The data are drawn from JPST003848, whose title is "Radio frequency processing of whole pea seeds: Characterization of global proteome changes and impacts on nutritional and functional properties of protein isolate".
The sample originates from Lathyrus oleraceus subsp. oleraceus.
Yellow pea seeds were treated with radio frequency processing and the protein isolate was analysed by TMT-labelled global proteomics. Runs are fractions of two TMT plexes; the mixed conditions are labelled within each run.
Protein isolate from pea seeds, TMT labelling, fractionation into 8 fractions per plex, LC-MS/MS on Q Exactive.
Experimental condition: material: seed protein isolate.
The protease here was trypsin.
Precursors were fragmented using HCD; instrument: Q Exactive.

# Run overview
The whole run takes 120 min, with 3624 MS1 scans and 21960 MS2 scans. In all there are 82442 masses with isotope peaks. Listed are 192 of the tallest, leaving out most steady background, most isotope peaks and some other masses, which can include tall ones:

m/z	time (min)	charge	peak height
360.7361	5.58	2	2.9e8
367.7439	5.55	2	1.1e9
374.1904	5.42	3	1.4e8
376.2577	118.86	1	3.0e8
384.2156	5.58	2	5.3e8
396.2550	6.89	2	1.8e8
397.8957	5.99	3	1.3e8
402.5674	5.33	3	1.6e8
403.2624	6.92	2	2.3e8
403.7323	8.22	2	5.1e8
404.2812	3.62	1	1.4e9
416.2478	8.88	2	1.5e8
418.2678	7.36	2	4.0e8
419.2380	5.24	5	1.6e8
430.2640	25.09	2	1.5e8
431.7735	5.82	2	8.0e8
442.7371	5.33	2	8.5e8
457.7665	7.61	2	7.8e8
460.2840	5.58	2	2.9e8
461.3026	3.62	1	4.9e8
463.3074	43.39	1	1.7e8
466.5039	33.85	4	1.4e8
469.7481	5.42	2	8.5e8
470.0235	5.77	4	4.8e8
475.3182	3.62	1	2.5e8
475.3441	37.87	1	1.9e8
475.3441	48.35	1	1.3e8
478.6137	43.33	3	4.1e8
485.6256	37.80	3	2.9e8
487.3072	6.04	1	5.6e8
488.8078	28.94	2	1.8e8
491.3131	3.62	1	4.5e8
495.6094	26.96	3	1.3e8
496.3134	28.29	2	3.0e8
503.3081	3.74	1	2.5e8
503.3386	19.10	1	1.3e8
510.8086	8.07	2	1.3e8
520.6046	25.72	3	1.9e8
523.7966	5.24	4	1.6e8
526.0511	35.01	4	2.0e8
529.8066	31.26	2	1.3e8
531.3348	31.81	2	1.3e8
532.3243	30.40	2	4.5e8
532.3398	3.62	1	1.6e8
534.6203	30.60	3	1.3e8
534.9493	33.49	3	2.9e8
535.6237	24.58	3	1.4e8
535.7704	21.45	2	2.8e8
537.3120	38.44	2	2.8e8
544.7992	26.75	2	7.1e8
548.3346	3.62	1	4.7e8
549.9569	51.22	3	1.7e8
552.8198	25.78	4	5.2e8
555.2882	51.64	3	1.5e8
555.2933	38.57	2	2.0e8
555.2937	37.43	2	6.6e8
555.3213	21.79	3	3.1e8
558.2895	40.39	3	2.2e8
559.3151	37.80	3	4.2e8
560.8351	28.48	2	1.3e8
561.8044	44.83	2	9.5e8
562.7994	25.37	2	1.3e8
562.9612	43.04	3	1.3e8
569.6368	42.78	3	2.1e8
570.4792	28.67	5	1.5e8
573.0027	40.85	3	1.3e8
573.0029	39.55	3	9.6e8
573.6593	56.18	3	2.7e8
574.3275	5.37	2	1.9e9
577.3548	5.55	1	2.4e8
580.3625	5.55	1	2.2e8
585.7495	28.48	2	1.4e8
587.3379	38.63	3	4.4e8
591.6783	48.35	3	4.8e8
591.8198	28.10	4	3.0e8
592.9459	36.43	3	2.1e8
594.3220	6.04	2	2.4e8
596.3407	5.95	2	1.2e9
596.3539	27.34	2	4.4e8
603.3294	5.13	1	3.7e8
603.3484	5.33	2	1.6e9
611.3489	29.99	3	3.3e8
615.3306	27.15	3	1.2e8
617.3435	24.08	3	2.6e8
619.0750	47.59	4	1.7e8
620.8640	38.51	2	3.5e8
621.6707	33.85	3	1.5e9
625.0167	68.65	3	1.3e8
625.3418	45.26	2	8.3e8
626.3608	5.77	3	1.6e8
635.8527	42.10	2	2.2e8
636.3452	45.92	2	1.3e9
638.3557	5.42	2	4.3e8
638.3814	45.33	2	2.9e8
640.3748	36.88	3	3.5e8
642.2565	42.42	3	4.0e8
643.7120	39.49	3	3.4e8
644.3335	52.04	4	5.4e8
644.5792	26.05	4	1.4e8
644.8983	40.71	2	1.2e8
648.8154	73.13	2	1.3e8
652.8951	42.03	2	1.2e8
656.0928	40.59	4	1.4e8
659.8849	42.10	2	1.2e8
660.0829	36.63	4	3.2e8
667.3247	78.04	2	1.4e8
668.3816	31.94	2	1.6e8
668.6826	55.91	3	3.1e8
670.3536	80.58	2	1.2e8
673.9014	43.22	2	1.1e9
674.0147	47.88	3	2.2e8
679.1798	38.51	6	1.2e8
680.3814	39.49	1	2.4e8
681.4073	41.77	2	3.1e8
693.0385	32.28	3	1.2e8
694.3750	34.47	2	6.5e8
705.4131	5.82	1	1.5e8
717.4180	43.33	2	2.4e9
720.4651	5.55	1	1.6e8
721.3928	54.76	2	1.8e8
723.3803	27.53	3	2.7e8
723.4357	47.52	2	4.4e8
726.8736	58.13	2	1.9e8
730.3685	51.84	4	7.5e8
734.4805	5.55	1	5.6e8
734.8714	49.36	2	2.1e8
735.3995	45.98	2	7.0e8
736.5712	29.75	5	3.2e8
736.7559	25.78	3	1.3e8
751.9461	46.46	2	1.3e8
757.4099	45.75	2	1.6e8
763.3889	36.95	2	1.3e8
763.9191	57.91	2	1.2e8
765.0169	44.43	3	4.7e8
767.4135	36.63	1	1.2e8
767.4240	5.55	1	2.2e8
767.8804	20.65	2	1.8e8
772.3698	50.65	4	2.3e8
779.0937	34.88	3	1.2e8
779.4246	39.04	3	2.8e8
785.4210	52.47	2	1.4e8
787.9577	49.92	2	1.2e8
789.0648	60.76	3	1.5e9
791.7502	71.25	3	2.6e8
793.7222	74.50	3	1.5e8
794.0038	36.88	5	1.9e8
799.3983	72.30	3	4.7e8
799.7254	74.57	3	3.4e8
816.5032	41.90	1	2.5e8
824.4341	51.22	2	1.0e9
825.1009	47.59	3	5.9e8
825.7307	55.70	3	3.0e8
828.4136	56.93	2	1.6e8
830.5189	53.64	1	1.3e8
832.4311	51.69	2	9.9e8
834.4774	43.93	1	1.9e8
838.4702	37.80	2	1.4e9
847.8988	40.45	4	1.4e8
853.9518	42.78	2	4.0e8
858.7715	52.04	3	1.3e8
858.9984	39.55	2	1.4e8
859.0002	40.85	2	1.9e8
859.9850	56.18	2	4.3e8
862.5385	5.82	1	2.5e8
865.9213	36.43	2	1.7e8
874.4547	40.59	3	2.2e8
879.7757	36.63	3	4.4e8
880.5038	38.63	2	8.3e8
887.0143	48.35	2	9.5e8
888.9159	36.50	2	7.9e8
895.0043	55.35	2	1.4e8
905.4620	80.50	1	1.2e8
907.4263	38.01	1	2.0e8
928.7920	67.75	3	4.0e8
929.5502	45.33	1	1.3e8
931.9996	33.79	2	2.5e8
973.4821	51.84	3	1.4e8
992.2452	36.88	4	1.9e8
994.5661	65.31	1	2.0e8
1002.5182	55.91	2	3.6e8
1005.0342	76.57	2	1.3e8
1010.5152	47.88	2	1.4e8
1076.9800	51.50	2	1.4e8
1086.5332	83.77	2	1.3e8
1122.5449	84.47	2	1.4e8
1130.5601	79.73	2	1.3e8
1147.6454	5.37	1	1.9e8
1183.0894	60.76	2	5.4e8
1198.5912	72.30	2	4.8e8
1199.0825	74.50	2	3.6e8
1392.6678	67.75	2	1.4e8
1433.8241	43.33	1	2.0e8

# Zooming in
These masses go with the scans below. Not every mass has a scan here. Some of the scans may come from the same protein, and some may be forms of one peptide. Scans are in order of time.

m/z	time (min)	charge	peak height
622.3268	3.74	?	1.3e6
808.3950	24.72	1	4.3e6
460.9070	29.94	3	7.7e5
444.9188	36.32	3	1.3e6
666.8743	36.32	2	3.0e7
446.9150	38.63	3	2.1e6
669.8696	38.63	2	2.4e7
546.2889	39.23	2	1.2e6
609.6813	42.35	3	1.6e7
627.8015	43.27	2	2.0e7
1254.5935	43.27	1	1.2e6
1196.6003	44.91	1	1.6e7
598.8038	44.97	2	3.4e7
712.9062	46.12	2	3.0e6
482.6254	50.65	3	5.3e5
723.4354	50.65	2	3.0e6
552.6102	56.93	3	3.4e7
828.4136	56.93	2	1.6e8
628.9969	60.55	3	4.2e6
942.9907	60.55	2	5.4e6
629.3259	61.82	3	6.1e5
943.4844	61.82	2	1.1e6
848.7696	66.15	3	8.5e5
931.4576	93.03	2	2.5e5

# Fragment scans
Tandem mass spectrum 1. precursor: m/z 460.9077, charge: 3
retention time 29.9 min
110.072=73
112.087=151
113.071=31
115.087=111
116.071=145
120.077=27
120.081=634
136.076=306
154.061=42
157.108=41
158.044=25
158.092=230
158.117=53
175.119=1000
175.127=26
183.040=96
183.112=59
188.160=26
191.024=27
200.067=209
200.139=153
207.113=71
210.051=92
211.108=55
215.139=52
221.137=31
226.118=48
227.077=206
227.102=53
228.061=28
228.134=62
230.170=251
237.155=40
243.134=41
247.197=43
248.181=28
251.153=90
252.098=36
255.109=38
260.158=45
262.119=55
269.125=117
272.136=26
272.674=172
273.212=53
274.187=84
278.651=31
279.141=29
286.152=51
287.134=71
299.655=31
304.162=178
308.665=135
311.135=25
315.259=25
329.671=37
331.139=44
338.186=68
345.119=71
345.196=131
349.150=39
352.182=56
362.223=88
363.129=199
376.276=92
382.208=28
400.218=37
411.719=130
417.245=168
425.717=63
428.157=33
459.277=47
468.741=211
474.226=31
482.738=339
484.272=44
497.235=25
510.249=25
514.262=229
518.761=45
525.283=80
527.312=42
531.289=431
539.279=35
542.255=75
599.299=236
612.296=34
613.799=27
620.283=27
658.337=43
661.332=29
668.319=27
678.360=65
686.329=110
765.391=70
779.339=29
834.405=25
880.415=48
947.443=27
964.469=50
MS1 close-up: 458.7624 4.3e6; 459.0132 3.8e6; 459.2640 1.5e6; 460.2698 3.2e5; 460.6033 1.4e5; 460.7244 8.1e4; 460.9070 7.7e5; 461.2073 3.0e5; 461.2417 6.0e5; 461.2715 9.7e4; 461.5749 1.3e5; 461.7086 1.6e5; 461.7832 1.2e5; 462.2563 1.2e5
What it could be: {"[TMT6plex]-DRDSFNLER": 0.99}
Protein: Cupin type-1 domain-containing protein (KIW84_050650, A0A9D5AEW2)
Explained peaks:
* 112.087 = R-NH3 immonium
* 120.081 = F immonium
* 157.108 = y1-H2O
* 158.092 = y1-NH3
* 175.119 = y1
* 200.139 = NL-CO internal
* 215.139 = LE-CO internal
* 228.134 = NL internal
* 230.170 = intact tag
* 243.134 = LE internal
* 251.153 = b2++
* 262.119 = FN internal
* 272.136 = RD internal
* 286.152 = y2-H2O
* 287.134 = y2-NH3
* 304.162 = y2
* 308.665 = b3++
* 331.139 = SFN-H2O internal
* 345.196 = b1
* 349.150 = SFN internal
* 352.182 = b4++
* 400.218 = y3-NH3
* 417.245 = y3
* 425.717 = b5++
* 474.226 = b6-NH3++
* 482.738 = b6++
* 484.272 = b2-NH3
* 510.249 = y8-NH3++
* 514.262 = y4-NH3
* 518.761 = y8++
* 531.289 = y4
* 539.279 = b7++
* 599.299 = b3-NH3
* 661.332 = y5-NH3
* 678.360 = y5
* 686.329 = b4-NH3
* 765.391 = y6
* 880.415 = y7
* 947.443 = b6-NH3
* 964.469 = b6

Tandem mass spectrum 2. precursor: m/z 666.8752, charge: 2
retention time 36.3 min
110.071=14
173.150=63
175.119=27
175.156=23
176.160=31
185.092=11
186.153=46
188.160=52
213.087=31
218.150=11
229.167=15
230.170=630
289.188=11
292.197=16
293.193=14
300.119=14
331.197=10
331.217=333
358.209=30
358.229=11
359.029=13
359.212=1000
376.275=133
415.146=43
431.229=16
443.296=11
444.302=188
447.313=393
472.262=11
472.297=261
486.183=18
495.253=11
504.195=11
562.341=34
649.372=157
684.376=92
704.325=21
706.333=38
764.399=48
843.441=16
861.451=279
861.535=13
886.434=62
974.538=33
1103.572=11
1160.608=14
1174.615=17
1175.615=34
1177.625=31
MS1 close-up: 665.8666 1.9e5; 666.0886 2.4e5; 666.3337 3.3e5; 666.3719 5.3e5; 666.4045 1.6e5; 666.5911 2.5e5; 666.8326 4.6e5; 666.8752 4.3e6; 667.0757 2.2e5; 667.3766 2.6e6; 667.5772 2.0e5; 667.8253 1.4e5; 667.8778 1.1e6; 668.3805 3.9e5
What it could be: {"[TMT6plex]-EIPDSDAK[TMT6plex]": 0.99}
Protein: Calreticulin (KIW84_064128, A0A9D4WAS3)
Explained peaks:
* 185.092 = PD-CO internal
* 213.087 = PD internal
* 230.170 = intact tag
* 300.119 = PDS internal
* 331.217 = a1
* 359.212 = b1
* 376.275 = y1
* 415.146 = PDSD internal
* 431.229 = y6++
* 444.302 = a2
* 447.313 = y2
* 472.297 = b2
* 486.183 = PDSDA internal
* 562.341 = y3
* 649.372 = y4
* 684.376 = b4
* 764.399 = y5
* 843.441 = y6-H2O
* 861.451 = y6
* 886.434 = b6
* 974.538 = y7

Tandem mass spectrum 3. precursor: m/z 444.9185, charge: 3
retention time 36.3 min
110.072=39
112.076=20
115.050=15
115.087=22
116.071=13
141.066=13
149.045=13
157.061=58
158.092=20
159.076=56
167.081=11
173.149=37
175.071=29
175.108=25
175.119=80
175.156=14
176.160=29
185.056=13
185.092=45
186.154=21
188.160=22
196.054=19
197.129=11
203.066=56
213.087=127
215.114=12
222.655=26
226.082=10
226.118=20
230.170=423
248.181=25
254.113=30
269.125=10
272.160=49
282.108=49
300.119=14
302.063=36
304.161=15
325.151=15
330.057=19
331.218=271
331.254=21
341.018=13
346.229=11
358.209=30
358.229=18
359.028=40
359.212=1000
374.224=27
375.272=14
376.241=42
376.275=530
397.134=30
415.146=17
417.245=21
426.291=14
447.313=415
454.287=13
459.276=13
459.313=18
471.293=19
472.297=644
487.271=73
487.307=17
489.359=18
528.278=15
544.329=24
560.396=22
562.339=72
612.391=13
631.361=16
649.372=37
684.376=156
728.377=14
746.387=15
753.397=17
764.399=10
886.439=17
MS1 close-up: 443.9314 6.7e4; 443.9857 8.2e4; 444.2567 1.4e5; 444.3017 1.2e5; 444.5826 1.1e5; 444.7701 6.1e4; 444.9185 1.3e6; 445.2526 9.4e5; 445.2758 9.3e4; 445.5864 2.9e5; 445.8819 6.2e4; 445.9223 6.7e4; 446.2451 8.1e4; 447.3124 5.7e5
The same neutral mass as scan 2, in a different charge state and at about the same time. Recurring here: scan 2's b2, b4, b6, y1, y2, y3, y4 and y5.
What it could be: {"[TMT6plex]-EIPDSDAK[TMT6plex]": 0.99}
Protein: Calreticulin (KIW84_064128, A0A9D4WAS3)
Explained peaks:
* 175.071 = DS-CO internal
* 185.056 = DS-H2O internal
* 185.092 = PD-CO internal
* 203.066 = DS internal
* 213.087 = PD internal
* 230.170 = intact tag
* 282.108 = PDS-H2O internal
* 300.119 = PDS internal
* 331.218 = a1
* 359.212 = b1
* 376.275 = y1
* 415.146 = PDSD internal
* 447.313 = y2
* 454.287 = b2-H2O
* 472.297 = b2
* 544.329 = y3-H2O
* 562.339 = y3
* 631.361 = y4-H2O
* 649.372 = y4
* 684.376 = b4
* 746.387 = y5-H2O
* 753.397 = b5-H2O
* 764.399 = y5
* 886.439 = b6

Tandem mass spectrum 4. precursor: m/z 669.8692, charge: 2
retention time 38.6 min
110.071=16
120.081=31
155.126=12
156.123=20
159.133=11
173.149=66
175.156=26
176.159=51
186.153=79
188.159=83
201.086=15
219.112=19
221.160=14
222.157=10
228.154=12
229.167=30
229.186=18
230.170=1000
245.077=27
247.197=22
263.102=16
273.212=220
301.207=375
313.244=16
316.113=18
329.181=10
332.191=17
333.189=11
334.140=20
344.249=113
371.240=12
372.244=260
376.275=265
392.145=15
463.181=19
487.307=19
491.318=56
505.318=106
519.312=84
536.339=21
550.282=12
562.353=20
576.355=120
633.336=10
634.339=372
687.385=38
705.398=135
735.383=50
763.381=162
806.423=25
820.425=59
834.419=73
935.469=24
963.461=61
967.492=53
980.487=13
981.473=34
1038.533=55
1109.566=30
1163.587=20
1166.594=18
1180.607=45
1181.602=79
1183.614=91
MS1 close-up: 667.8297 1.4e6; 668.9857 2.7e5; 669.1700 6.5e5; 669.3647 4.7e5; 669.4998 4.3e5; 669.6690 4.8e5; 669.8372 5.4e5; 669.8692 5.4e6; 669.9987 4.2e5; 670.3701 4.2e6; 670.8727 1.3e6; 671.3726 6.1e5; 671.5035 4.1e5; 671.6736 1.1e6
What it could be: {"[TMT6plex]-AAFDEAEK[TMT6plex]": 0.99}
Protein: Calreticulin (KIW84_064128, A0A9D4WAS3)
Explained peaks:
* 120.081 = F immonium
* 201.086 = EA internal
* 219.112 = AF internal
* 230.170 = intact tag
* 245.077 = DE internal
* 263.102 = FD internal
* 273.212 = a1
* 301.207 = b1
* 316.113 = DEA internal
* 334.140 = AFD internal
* 344.249 = a2
* 372.244 = b2
* 376.275 = y1
* 392.145 = FDE internal
* 463.181 = AFDE internal
* 487.307 = y2-H2O
* 491.318 = a3
* 505.318 = y2
* 519.312 = b3
* 576.355 = y3
* 634.339 = b4
* 687.385 = y4-H2O
* 705.398 = y4
* 735.383 = a5
* 763.381 = b5
* 806.423 = a6
* 820.425 = y5
* 834.419 = b6
* 935.469 = a7
* 963.461 = b7
* 967.492 = y6
* 1038.533 = y7

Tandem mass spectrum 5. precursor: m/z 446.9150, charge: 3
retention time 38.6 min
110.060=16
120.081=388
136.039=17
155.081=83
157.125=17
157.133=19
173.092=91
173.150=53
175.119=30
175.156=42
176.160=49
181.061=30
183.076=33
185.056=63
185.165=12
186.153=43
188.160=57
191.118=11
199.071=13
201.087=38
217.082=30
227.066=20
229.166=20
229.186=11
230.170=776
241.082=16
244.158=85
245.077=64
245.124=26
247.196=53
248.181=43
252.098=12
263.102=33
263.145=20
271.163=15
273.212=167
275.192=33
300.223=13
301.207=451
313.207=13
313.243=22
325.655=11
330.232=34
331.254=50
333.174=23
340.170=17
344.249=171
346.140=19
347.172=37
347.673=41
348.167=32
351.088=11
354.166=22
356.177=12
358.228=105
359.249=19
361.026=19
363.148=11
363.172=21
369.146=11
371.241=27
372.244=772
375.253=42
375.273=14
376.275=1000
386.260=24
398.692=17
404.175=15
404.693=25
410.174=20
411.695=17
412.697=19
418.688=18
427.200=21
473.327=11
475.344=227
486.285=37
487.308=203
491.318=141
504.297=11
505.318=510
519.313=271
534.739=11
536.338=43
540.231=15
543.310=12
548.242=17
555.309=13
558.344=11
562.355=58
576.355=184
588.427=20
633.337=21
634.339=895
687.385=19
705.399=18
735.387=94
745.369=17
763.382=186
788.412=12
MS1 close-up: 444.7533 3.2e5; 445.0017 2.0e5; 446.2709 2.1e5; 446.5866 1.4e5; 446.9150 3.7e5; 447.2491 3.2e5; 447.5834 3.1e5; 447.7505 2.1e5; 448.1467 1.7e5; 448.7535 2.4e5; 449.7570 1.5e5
Same neutral mass as scan 4, in a different charge state and at about the same time. Shared peaks include that scan's b2, b3, b4, b5, y1, y2, y3 and y4.
What it could be: {"[TMT6plex]-AAFDEAEK[TMT6plex]": 0.99}
Protein: Calreticulin (KIW84_064128, A0A9D4WAS3)
Explained peaks:
* 120.081 = F immonium
* 173.092 = EA-CO internal
* 183.076 = EA-H2O internal
* 201.087 = EA internal
* 217.082 = DE-CO internal
* 227.066 = DE-H2O internal
* 230.170 = intact tag
* 244.158 = y2-H2O++
* 245.077 = DE internal
* 263.102 = FD internal
* 273.212 = a1
* 301.207 = b1
* 344.249 = a2
* 359.249 = y1-NH3
* 372.244 = b2
* 376.275 = y1
* 487.308 = y2-H2O
* 491.318 = a3
* 505.318 = y2
* 519.313 = b3
* 558.344 = y3-H2O
* 576.355 = y3
* 634.339 = b4
* 687.385 = y4-H2O
* 705.399 = y4
* 735.387 = a5
* 745.369 = b5-H2O
* 763.382 = b5

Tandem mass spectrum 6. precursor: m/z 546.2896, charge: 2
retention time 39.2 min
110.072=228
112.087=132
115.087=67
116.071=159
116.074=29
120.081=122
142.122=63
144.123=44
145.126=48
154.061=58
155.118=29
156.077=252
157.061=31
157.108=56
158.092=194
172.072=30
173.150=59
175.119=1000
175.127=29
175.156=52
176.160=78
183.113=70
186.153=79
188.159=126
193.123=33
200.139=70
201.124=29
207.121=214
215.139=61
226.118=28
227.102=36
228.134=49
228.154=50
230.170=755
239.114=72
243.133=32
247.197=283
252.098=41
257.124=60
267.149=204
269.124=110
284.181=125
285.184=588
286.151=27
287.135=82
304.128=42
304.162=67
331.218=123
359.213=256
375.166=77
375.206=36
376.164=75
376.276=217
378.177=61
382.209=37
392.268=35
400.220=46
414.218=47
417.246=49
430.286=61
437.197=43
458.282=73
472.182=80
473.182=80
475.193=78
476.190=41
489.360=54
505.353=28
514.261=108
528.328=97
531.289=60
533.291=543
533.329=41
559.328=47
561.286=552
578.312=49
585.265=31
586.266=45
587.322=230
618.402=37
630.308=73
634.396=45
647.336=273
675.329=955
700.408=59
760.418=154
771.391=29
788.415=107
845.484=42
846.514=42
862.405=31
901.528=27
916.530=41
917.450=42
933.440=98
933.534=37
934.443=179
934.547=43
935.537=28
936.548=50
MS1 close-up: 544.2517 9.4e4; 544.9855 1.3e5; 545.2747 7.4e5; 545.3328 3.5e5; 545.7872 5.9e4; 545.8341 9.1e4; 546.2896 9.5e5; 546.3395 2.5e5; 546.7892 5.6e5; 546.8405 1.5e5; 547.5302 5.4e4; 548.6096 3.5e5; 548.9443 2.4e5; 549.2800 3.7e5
What it could be: {"[TMT6plex]-D[Dehydrated]SFNLER": 0.45, "[TMT6plex]-DS[Dehydrated]FNLER": 0.40}
Positional isomers that this scan does not fully resolve.
Protein: Cupin type-1 domain-containing protein (KIW84_050650, A0A9D5AEW2)
Explained peaks under the best match:
* 112.087 = R-NH3 immonium
* 120.081 = F immonium
* 157.108 = y1-H2O
* 158.092 = y1-NH3
* 175.119 = y1
* 230.170 = intact tag
* 286.151 = y2-H2O
* 287.135 = y2-NH3
* 304.162 = y2
* 400.220 = y3-NH3
* 414.218 = b2
* 417.246 = y3
* 514.261 = y4-NH3
* 531.289 = y4
* 533.291 = a3
* 561.286 = b3
* 647.336 = a4
* 675.329 = b4
* 760.418 = a5
* 771.391 = b5-NH3
* 788.415 = b5
* 917.450 = b6

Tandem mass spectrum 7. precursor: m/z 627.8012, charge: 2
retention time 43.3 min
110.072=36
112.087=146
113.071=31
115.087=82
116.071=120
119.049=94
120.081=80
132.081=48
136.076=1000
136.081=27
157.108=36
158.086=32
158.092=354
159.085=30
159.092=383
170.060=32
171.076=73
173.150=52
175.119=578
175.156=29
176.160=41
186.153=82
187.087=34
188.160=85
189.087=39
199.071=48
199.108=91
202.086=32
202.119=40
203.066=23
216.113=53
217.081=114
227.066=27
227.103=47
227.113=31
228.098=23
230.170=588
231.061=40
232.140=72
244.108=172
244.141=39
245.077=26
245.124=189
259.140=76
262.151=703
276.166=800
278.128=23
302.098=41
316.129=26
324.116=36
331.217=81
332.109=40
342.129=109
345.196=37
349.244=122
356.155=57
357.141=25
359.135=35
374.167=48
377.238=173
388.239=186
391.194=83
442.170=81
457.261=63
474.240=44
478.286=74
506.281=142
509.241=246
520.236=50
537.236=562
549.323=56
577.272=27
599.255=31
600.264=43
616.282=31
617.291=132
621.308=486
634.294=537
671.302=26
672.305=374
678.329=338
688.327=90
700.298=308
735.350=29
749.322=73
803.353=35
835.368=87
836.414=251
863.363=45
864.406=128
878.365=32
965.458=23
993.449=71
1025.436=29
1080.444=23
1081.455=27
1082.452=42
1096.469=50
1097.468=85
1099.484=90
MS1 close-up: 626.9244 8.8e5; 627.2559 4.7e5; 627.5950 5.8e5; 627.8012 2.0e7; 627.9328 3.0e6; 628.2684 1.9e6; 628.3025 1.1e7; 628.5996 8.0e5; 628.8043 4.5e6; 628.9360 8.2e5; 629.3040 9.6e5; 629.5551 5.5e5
What it could be: {"[TMT6plex]-FEDGWESR": 0.99}
Protein: Calreticulin (KIW84_064128, A0A9D4WAS3)
Explained peaks:
* 112.087 = R-NH3 immonium
* 120.081 = F immonium
* 157.108 = y1-H2O
* 158.092 = y1-NH3
* 159.092 = W immonium
* 175.119 = y1
* 230.170 = intact tag
* 244.141 = y2-H2O
* 245.124 = y2-NH3
* 262.151 = y2
* 302.098 = EDG internal
* 349.244 = a1
* 359.135 = DGW internal
* 374.167 = y3-NH3
* 377.238 = b1
* 391.194 = y3
* 478.286 = a2
* 506.281 = b2
* 577.272 = y4
* 616.282 = y5-H2O
* 621.308 = b3
* 634.294 = y5
* 678.329 = b4
* 749.322 = y6
* 836.414 = a5
* 864.406 = b5
* 878.365 = y7
* 965.458 = a6
* 993.449 = b6

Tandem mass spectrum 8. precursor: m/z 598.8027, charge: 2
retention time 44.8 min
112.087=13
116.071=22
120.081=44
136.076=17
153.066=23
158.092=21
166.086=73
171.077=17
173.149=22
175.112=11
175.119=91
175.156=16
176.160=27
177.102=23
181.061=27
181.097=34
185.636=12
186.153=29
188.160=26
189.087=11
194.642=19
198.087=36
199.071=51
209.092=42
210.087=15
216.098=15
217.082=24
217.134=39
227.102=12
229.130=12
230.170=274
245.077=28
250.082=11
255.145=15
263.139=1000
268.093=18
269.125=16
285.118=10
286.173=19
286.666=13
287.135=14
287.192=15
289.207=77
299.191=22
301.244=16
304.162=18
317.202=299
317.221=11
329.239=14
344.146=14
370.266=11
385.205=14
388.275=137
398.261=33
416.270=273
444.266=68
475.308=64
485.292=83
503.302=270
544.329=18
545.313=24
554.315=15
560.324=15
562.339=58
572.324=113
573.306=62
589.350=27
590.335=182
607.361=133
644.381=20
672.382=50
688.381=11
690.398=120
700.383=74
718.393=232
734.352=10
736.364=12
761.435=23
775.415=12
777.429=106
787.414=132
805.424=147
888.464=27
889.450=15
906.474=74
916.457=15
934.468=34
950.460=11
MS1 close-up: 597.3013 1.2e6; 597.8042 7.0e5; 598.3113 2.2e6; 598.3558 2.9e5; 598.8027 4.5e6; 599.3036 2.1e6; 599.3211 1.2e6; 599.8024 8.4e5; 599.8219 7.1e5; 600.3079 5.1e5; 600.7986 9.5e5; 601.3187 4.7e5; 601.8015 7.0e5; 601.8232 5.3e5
What it could be: {"[TMT6plex]-SVSSQSEPF": 0.99}
Protein: a variant or close relative of Cupin type-1 domain-containing protein (KIW84_050650, A0A9D5AEW2)
Explained peaks:
* 120.081 = F immonium
* 166.086 = y1
* 189.087 = SE-CO internal
* 198.087 = SQ-H2O internal
* 199.071 = SE-H2O internal
* 209.092 = EP-H2O internal
* 216.098 = SQ internal
* 217.082 = SE internal
* 227.102 = EP internal
* 230.170 = intact tag
* 263.139 = y2
* 289.207 = a1
* 317.202 = b1
* 388.275 = a2
* 398.261 = b2-H2O
* 416.270 = b2
* 475.308 = a3
* 485.292 = b3-H2O
* 503.302 = b3
* 562.339 = a4
* 572.324 = b4-H2O
* 590.335 = b4
* 690.398 = a5
* 700.383 = b5-H2O
* 718.393 = b5
* 777.429 = a6
* 787.414 = b6-H2O
* 805.424 = b6
* 906.474 = a7
* 916.457 = b7-H2O
* 934.468 = b7

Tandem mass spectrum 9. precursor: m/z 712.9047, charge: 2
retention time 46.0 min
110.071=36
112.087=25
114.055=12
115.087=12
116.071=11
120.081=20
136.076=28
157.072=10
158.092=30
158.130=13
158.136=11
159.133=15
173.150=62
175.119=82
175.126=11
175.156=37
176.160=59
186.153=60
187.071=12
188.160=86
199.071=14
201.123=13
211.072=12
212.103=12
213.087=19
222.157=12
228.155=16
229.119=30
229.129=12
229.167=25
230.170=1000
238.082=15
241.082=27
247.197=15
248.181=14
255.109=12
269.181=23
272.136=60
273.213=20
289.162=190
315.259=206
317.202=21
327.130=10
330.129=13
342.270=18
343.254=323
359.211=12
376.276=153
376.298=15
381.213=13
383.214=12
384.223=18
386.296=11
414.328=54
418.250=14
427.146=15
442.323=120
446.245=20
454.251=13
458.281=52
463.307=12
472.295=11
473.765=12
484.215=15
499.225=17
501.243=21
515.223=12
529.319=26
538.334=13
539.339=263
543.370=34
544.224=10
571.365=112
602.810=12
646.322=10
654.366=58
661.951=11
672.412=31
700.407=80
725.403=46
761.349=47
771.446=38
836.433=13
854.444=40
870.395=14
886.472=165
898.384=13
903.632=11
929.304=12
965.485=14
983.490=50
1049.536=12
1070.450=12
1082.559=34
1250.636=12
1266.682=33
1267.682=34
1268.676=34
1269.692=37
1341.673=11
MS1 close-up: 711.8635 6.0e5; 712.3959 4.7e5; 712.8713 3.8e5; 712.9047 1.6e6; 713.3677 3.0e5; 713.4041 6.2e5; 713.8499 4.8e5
What it could be: {"[TMT6plex]-LVEEADYK[TMT6plex]": 0.99}
Protein: Eukaryotic translation initiation factor 3 30 kDa subunit (KIW84_013395, A0A9D5BJY4)
Explained peaks:
* 136.076 = Y immonium
* 230.170 = intact tag
* 315.259 = a1
* 330.129 = EEA internal
* 343.254 = b1
* 376.276 = y1
* 414.328 = a2
* 442.323 = b2
* 539.339 = y2
* 543.370 = a3
* 571.365 = b3
* 654.366 = y3
* 672.412 = a4
* 700.407 = b4
* 725.403 = y4
* 771.446 = b5
* 836.433 = y5-H2O
* 854.444 = y5
* 886.472 = b6
* 965.485 = y6-H2O
* 983.490 = y6
* 1049.536 = b7
* 1082.559 = y7

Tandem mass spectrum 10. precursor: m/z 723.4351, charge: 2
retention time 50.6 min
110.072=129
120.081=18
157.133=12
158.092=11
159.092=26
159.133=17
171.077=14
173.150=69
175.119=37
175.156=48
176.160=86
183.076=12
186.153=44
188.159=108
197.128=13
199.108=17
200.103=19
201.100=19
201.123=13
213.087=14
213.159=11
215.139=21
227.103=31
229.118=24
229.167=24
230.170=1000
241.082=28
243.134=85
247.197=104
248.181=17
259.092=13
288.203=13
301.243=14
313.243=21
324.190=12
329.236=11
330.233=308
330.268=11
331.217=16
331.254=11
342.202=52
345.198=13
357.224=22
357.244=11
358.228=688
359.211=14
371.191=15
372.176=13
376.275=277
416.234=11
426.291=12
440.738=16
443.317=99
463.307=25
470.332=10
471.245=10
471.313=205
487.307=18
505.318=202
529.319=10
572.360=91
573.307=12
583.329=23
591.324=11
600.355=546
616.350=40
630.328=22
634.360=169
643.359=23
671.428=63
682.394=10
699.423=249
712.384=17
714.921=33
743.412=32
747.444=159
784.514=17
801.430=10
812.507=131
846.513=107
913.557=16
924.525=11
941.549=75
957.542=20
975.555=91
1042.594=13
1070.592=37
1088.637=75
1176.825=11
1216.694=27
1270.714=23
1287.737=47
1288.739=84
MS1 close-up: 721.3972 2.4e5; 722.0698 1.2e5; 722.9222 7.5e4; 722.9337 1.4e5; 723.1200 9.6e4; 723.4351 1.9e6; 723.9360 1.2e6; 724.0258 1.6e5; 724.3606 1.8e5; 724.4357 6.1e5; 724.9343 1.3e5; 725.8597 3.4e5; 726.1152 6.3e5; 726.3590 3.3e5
What it could be: {"[TMT6plex]-QIEVLEEK[TMT6plex]": 0.99}
Protein: Granule-bound starch synthase 1, chloroplastic/amyloplastic (Q43092)
Explained peaks:
* 201.123 = EV-CO internal
* 213.159 = VL internal
* 215.139 = IE-CO internal
* 229.118 = EV internal
* 230.170 = intact tag
* 241.082 = EE-H2O internal
* 243.134 = IE internal
* 259.092 = EE internal
* 324.190 = IEV-H2O internal
* 330.233 = a1
* 342.202 = IEV internal
* 358.228 = b1
* 372.176 = LEE internal
* 376.275 = y1
* 443.317 = a2
* 471.245 = EVLE internal
* 471.313 = b2
* 487.307 = y2-H2O
* 505.318 = y2
* 572.360 = a3
* 583.329 = b3-NH3
* 600.355 = b3
* 616.350 = y3-H2O
* 634.360 = y3
* 671.428 = a4
* 682.394 = b4-NH3
* 699.423 = b4
* 714.921 = precursor-NH3++
* 747.444 = y4
* 784.514 = a5
* 812.507 = b5
* 846.513 = y5
* 913.557 = a6
* 924.525 = b6-NH3
* 941.549 = b6
* 957.542 = y6-H2O
* 975.555 = y6
* 1042.594 = a7
* 1070.592 = b7
* 1088.637 = y7

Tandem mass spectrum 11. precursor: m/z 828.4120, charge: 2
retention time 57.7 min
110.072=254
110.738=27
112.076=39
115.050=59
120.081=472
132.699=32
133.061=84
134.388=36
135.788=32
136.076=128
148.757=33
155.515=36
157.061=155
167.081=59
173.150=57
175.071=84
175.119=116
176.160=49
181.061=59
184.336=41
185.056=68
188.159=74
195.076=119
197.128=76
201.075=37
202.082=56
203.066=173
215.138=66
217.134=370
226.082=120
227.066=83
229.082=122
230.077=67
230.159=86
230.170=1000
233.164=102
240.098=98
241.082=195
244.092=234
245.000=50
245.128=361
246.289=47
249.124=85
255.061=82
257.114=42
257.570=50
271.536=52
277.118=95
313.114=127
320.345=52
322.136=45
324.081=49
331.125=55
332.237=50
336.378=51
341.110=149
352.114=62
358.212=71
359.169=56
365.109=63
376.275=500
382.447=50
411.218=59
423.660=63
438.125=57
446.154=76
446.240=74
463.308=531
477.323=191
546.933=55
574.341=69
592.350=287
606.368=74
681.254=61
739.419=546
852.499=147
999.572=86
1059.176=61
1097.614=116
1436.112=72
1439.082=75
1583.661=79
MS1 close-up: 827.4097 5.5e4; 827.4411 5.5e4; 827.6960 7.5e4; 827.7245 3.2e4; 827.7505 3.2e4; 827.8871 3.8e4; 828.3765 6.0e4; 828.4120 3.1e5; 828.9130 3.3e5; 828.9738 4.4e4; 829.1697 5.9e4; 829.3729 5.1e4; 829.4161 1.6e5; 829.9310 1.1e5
What it could be: {"SDQDNPFIFESK[TMT6plex]": 0.99}
Protein: Cupin type-1 domain-containing protein (KIW84_050650, A0A9D5AEW2)
Explained peaks:
* 120.081 = F immonium
* 175.071 = a2
* 185.056 = b2-H2O
* 203.066 = b2
* 230.170 = intact tag
* 313.114 = b3-H2O
* 331.125 = b3
* 358.212 = PFI internal
* 359.169 = NPF internal
* 376.275 = y1
* 446.154 = b4
* 463.308 = y2
* 574.341 = y3-H2O
* 592.350 = y3
* 739.419 = y4
* 852.499 = y5
* 999.572 = y6

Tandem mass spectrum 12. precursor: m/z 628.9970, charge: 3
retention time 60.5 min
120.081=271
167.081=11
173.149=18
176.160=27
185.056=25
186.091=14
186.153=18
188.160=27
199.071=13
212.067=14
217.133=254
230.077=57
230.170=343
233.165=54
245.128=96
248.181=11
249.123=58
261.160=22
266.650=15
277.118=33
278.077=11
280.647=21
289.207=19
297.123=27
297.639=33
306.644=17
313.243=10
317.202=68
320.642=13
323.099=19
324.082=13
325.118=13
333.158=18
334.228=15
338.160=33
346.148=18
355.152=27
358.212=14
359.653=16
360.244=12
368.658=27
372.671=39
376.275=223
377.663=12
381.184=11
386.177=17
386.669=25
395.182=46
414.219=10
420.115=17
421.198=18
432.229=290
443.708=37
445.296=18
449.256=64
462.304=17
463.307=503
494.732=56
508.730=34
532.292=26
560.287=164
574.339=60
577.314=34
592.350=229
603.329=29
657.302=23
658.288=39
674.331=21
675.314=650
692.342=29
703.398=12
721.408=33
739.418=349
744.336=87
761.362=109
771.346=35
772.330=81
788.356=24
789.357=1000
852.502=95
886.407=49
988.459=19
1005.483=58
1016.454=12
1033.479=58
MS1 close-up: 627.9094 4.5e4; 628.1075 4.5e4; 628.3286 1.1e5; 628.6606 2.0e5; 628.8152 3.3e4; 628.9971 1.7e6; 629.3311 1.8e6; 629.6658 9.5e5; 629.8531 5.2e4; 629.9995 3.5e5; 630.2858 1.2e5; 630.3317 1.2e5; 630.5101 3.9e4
Against scan 11, the neutral mass is about 229.16 Da heavier. Shared peaks include scan 11's y1, y2, y3, y4 and y5. Moved by the same mass: that scan's b2 to 432.229, b3 to 560.287, b4 to 675.314.
What it could be: {"[TMT6plex]-SDQDNPFIFESK[TMT6plex]": 0.99}
Protein: Cupin type-1 domain-containing protein (KIW84_050650, A0A9D5AEW2)
Explained peaks:
* 120.081 = F immonium
* 217.133 = PF-CO internal
* 230.077 = DN internal
* 230.170 = intact tag
* 233.165 = FI-CO internal
* 245.128 = PF internal
* 249.123 = FE-CO internal
* 261.160 = FI internal
* 277.118 = FE internal
* 289.207 = a1
* 317.202 = b1
* 358.212 = PFI internal
* 376.275 = y1
* 414.219 = b2-H2O
* 432.229 = b2
* 445.296 = y2-H2O
* 463.307 = y2
* 532.292 = a3
* 560.287 = b3
* 574.339 = y3-H2O
* 592.350 = y3
* 657.302 = b4-H2O
* 658.288 = b4-NH3
* 675.314 = b4
* 721.408 = y4-H2O
* 739.418 = y4
* 761.362 = a5
* 771.346 = b5-H2O
* 772.330 = b5-NH3
* 789.357 = b5
* 852.502 = y5
* 886.407 = b6
* 1005.483 = a7
* 1016.454 = b7-NH3
* 1033.479 = b7

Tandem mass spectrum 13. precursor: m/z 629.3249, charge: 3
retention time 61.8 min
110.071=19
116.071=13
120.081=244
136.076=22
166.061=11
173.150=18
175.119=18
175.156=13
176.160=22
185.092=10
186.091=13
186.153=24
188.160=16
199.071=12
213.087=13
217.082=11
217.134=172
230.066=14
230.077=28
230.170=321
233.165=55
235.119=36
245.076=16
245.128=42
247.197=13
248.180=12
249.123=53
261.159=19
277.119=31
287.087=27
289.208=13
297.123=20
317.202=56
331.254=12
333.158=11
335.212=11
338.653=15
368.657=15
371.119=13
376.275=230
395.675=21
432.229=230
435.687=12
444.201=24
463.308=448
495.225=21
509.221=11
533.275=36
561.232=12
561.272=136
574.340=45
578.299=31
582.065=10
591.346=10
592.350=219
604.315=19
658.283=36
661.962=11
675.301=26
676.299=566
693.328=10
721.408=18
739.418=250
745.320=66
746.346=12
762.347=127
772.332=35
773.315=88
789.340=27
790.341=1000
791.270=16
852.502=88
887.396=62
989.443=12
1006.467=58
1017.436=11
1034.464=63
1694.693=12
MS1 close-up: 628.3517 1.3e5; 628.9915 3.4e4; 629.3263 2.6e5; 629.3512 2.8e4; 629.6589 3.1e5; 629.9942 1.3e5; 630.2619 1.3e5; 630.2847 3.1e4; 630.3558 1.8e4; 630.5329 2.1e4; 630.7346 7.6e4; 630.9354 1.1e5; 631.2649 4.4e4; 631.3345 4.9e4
Compared with scan 12, the neutral mass is about 0.98 Da heavier. The peaks in common include that scan's b1, b2, y1, y2, y3, y4 and y5. Moved by the same mass: scan 12's b3 to 561.272, b4 to 676.299, b5 to 790.341, b6 to 887.396, b7 to 1034.464.
What it could be: {"[TMT6plex]-SDQ[Deamidated]DNPFIFESK[TMT6plex]": 0.99}
Protein: Cupin type-1 domain-containing protein (KIW84_050650, A0A9D5AEW2)
Explained peaks:
* 120.081 = F immonium
* 199.071 = ES-H2O internal
* 217.082 = ES internal
* 217.134 = PF-CO internal
* 230.077 = DN internal
* 230.170 = intact tag
* 233.165 = FI-CO internal
* 245.076 = DQ[Deamidated] internal
* 245.128 = PF internal
* 249.123 = FE-CO internal
* 261.159 = FI internal
* 277.119 = FE internal
* 289.208 = a1
* 317.202 = b1
* 376.275 = y1
* 432.229 = b2
* 463.308 = y2
* 533.275 = a3
* 561.272 = b3
* 574.340 = y3-H2O
* 592.350 = y3
* 658.283 = b4-H2O
* 676.299 = b4
* 721.408 = y4-H2O
* 739.418 = y4
* 762.347 = a5
* 772.332 = b5-H2O
* 773.315 = b5-NH3
* 790.341 = b5
* 852.502 = y5
* 887.396 = b6
* 1006.467 = a7
* 1017.436 = b7-NH3
* 1034.464 = b7

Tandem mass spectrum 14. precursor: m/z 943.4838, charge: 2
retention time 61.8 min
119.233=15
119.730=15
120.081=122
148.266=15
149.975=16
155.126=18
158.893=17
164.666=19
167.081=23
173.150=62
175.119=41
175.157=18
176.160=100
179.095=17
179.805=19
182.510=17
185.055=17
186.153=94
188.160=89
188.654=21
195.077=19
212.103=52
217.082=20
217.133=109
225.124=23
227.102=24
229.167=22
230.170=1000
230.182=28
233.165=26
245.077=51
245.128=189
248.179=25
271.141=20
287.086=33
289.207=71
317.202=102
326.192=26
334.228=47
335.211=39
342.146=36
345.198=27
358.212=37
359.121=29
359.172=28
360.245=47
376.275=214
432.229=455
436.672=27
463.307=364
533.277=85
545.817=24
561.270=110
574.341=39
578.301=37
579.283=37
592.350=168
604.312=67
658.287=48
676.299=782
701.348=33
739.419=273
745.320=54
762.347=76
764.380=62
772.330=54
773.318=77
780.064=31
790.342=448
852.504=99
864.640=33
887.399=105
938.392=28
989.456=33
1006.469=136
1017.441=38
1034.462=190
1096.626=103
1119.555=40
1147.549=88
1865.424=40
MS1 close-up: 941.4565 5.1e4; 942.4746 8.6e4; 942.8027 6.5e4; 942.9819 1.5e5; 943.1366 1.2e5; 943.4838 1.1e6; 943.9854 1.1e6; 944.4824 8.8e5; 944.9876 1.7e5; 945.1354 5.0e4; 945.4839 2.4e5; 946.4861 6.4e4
Same neutral mass as scan 13, in a different charge state and at about the same time. Shared peaks include scan 13's b5, b6, b7, y1, y2, y3, y4 and y5.
What it could be: {"[TMT6plex]-SDQ[Deamidated]DNPFIFESK[TMT6plex]": 0.99}
Protein: Cupin type-1 domain-containing protein (KIW84_050650, A0A9D5AEW2)
Explained peaks:
* 120.081 = F immonium
* 212.103 = NP internal
* 217.082 = ES internal
* 217.133 = PF-CO internal
* 230.170 = intact tag
* 245.077 = DQ[Deamidated] internal
* 245.128 = PF internal
* 289.207 = a1
* 317.202 = b1
* 358.212 = PFI internal
* 359.121 = Q[Deamidated]DN internal
* 359.172 = NPF internal
* 376.275 = y1
* 432.229 = b2
* 463.307 = y2
* 533.277 = a3
* 561.270 = b3
* 574.341 = y3-H2O
* 592.350 = y3
* 658.287 = b4-H2O
* 676.299 = b4
* 739.419 = y4
* 762.347 = a5
* 772.330 = b5-H2O
* 773.318 = b5-NH3
* 790.342 = b5
* 852.504 = y5
* 887.399 = b6
* 1006.469 = a7
* 1017.441 = b7-NH3
* 1034.462 = b7
* 1096.626 = y7
* 1119.555 = a8
* 1147.549 = b8

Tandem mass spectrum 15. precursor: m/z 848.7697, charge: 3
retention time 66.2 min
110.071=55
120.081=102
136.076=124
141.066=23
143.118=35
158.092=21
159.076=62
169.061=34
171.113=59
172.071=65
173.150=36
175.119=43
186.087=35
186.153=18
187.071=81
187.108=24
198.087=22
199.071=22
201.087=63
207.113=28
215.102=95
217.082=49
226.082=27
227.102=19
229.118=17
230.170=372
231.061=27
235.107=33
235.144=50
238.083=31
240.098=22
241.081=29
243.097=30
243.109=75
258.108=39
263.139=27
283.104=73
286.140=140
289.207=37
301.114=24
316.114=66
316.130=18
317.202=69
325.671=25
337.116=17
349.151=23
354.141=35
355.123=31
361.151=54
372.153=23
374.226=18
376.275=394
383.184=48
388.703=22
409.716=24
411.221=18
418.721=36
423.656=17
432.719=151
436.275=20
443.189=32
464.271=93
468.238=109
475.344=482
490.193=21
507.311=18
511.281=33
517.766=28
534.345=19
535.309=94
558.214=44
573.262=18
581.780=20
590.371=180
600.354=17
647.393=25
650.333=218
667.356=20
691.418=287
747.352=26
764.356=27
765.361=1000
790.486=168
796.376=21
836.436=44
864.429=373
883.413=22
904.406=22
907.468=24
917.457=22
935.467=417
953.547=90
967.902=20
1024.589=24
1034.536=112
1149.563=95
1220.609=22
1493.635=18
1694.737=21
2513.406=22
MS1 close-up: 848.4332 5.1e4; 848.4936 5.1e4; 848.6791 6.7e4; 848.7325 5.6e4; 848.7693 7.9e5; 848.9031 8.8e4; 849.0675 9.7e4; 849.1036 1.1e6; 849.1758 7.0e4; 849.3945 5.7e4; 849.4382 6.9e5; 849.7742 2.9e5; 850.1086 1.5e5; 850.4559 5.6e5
What it could be: {"[TMT6plex]-SFADDVAVDAEGNAYVTDVK[TMT6plex]": 0.99}
Protein: Calcium-dependent phosphotriesterase superfamily protein (KIW84_064410, A0A9D4WA56)
Explained peaks:
* 120.081 = F immonium
* 136.076 = Y immonium
* 143.118 = VA-CO internal
* 158.092 = NA-CO internal
* 159.076 = AD-CO internal
* 171.113 = VA internal
* 172.071 = GN internal
* 186.087 = NA internal
* 187.071 = AD internal
* 187.108 = DV-CO internal
* 199.071 = TD-H2O internal
* 201.087 = AE internal
* 207.113 = AY-CO internal
* 215.102 = DV internal
* 217.082 = TD internal
* 230.170 = intact tag
* 231.061 = DD internal
* 235.107 = AY internal
* 235.144 = YV-CO internal
* 240.098 = AEG-H2O internal
* 243.109 = GNA internal
* 258.108 = AEG internal
* 263.139 = YV internal
* 283.104 = EGN-H2O internal
* 286.140 = DVA internal
* 289.207 = a1
* 301.114 = EGN internal
* 316.114 = DAE internal
* 317.202 = b1
* 349.151 = NAY internal
* 372.153 = AEGN internal
* 376.275 = y1
* 436.275 = a2
* 464.271 = b2
* 475.344 = y2
* 507.311 = a3
* 535.309 = b3
* 590.371 = y3
* 650.333 = b4
* 691.418 = y4
* 747.352 = b5-H2O
* 765.361 = b5
* 790.486 = y5
* 836.436 = a6
* 864.429 = b6
* 907.468 = a7
* 917.457 = b7-H2O
* 935.467 = b7
* 953.547 = y6
* 1024.589 = y7
* 1034.536 = b8
* 1149.563 = b9
* 1220.609 = b10

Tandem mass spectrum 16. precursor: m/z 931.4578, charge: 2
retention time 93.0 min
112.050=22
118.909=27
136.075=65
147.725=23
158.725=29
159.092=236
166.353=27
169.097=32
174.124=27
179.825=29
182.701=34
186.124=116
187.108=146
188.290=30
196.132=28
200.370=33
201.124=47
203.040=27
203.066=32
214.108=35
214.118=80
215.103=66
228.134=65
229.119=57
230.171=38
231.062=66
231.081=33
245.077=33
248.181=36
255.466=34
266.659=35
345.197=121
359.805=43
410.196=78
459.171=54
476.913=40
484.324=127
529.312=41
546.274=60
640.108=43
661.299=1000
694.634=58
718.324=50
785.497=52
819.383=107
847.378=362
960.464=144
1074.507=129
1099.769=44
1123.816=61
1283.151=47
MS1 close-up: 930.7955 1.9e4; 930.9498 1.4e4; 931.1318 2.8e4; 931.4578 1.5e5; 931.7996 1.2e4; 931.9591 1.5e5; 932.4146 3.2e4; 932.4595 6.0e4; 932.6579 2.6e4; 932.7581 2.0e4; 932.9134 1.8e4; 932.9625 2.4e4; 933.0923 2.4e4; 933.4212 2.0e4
What it could be: {"[TMT6plex]-DSNDWLNVDDIDVI": 0.90}
Protein: BSD domain-containing protein (KIW84_025039, A0A9D4YJ94)
Explained peaks:
* 159.092 = W immonium
* 186.124 = NV-CO internal
* 187.108 = VD-CO internal
* 201.124 = DI-CO internal
* 203.066 = DD-CO internal
* 214.118 = NV internal
* 215.103 = VD internal
* 228.134 = LN internal
* 229.119 = DI internal
* 230.171 = intact tag
* 231.062 = DD internal
* 345.197 = b1
* 459.171 = DDID internal
* 546.274 = b3
* 661.299 = b4
* 819.383 = a5
* 847.378 = b5
* 960.464 = b6
* 1074.507 = b7

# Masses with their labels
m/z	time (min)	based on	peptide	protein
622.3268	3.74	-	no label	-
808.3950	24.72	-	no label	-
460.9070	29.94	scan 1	[TMT6plex]-DRDSFNLER	Cupin type-1 domain-containing protein (A0A9D5AEW2)
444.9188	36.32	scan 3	[TMT6plex]-EIPDSDAK[TMT6plex]	Calreticulin (A0A9D4WAS3)
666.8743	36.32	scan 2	[TMT6plex]-EIPDSDAK[TMT6plex]	Calreticulin (A0A9D4WAS3)
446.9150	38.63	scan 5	[TMT6plex]-AAFDEAEK[TMT6plex]	Calreticulin (A0A9D4WAS3)
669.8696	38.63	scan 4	[TMT6plex]-AAFDEAEK[TMT6plex]	Calreticulin (A0A9D4WAS3)
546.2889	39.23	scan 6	[TMT6plex]-D[Dehydrated]SFNLER (site uncertain)	Cupin type-1 domain-containing protein (A0A9D5AEW2)
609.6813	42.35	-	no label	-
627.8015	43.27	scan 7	[TMT6plex]-FEDGWESR	Calreticulin (A0A9D4WAS3)
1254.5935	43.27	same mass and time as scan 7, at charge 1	[TMT6plex]-FEDGWESR	Calreticulin (A0A9D4WAS3)
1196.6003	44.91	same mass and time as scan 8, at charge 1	[TMT6plex]-SVSSQSEPF	a variant or close relative of Cupin type-1 domain-containing protein (A0A9D5AEW2)
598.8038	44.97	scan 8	[TMT6plex]-SVSSQSEPF	a variant or close relative of Cupin type-1 domain-containing protein (A0A9D5AEW2)
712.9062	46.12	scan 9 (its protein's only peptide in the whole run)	[TMT6plex]-LVEEADYK[TMT6plex]	Eukaryotic translation initiation factor 3 30 kDa subunit (A0A9D5BJY4) (rests on one peptide)
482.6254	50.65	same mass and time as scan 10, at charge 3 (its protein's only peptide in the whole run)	[TMT6plex]-QIEVLEEK[TMT6plex]	Granule-bound starch synthase 1, chloroplastic/amyloplastic (Q43092) (rests on one peptide)
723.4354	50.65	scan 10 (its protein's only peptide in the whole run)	[TMT6plex]-QIEVLEEK[TMT6plex]	Granule-bound starch synthase 1, chloroplastic/amyloplastic (Q43092) (rests on one peptide)
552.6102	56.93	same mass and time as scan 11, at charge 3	SDQDNPFIFESK[TMT6plex]	Cupin type-1 domain-containing protein (A0A9D5AEW2)
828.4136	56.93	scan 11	SDQDNPFIFESK[TMT6plex]	Cupin type-1 domain-containing protein (A0A9D5AEW2)
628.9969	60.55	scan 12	[TMT6plex]-SDQDNPFIFESK[TMT6plex]	Cupin type-1 domain-containing protein (A0A9D5AEW2)
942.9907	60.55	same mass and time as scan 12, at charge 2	[TMT6plex]-SDQDNPFIFESK[TMT6plex]	Cupin type-1 domain-containing protein (A0A9D5AEW2)
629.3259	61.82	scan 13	[TMT6plex]-SDQ[Deamidated]DNPFIFESK[TMT6plex]	Cupin type-1 domain-containing protein (A0A9D5AEW2)
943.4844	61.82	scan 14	[TMT6plex]-SDQ[Deamidated]DNPFIFESK[TMT6plex]	Cupin type-1 domain-containing protein (A0A9D5AEW2)
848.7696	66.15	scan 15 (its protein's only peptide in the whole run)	[TMT6plex]-SFADDVAVDAEGNAYVTDVK[TMT6plex]	Calcium-dependent phosphotriesterase superfamily protein (A0A9D4WA56) (rests on one peptide)
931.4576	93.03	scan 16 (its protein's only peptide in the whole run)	[TMT6plex]-DSNDWLNVDDIDVI	BSD domain-containing protein (A0A9D4YJ94) (rests on one peptide)

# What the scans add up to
- Scans 1, 6, 8, 11, 12, 13 and 14: 4 peptides of Cupin type-1 domain-containing protein (KIW84_050650, A0A9D5AEW2) or of its close relatives.
- Scans 2, 3, 4, 5 and 7: 3 peptides of Calreticulin (KIW84_064128, A0A9D4WAS3). These scans cover residues 32-39, 247-254 and 361-368 of its 419 residues.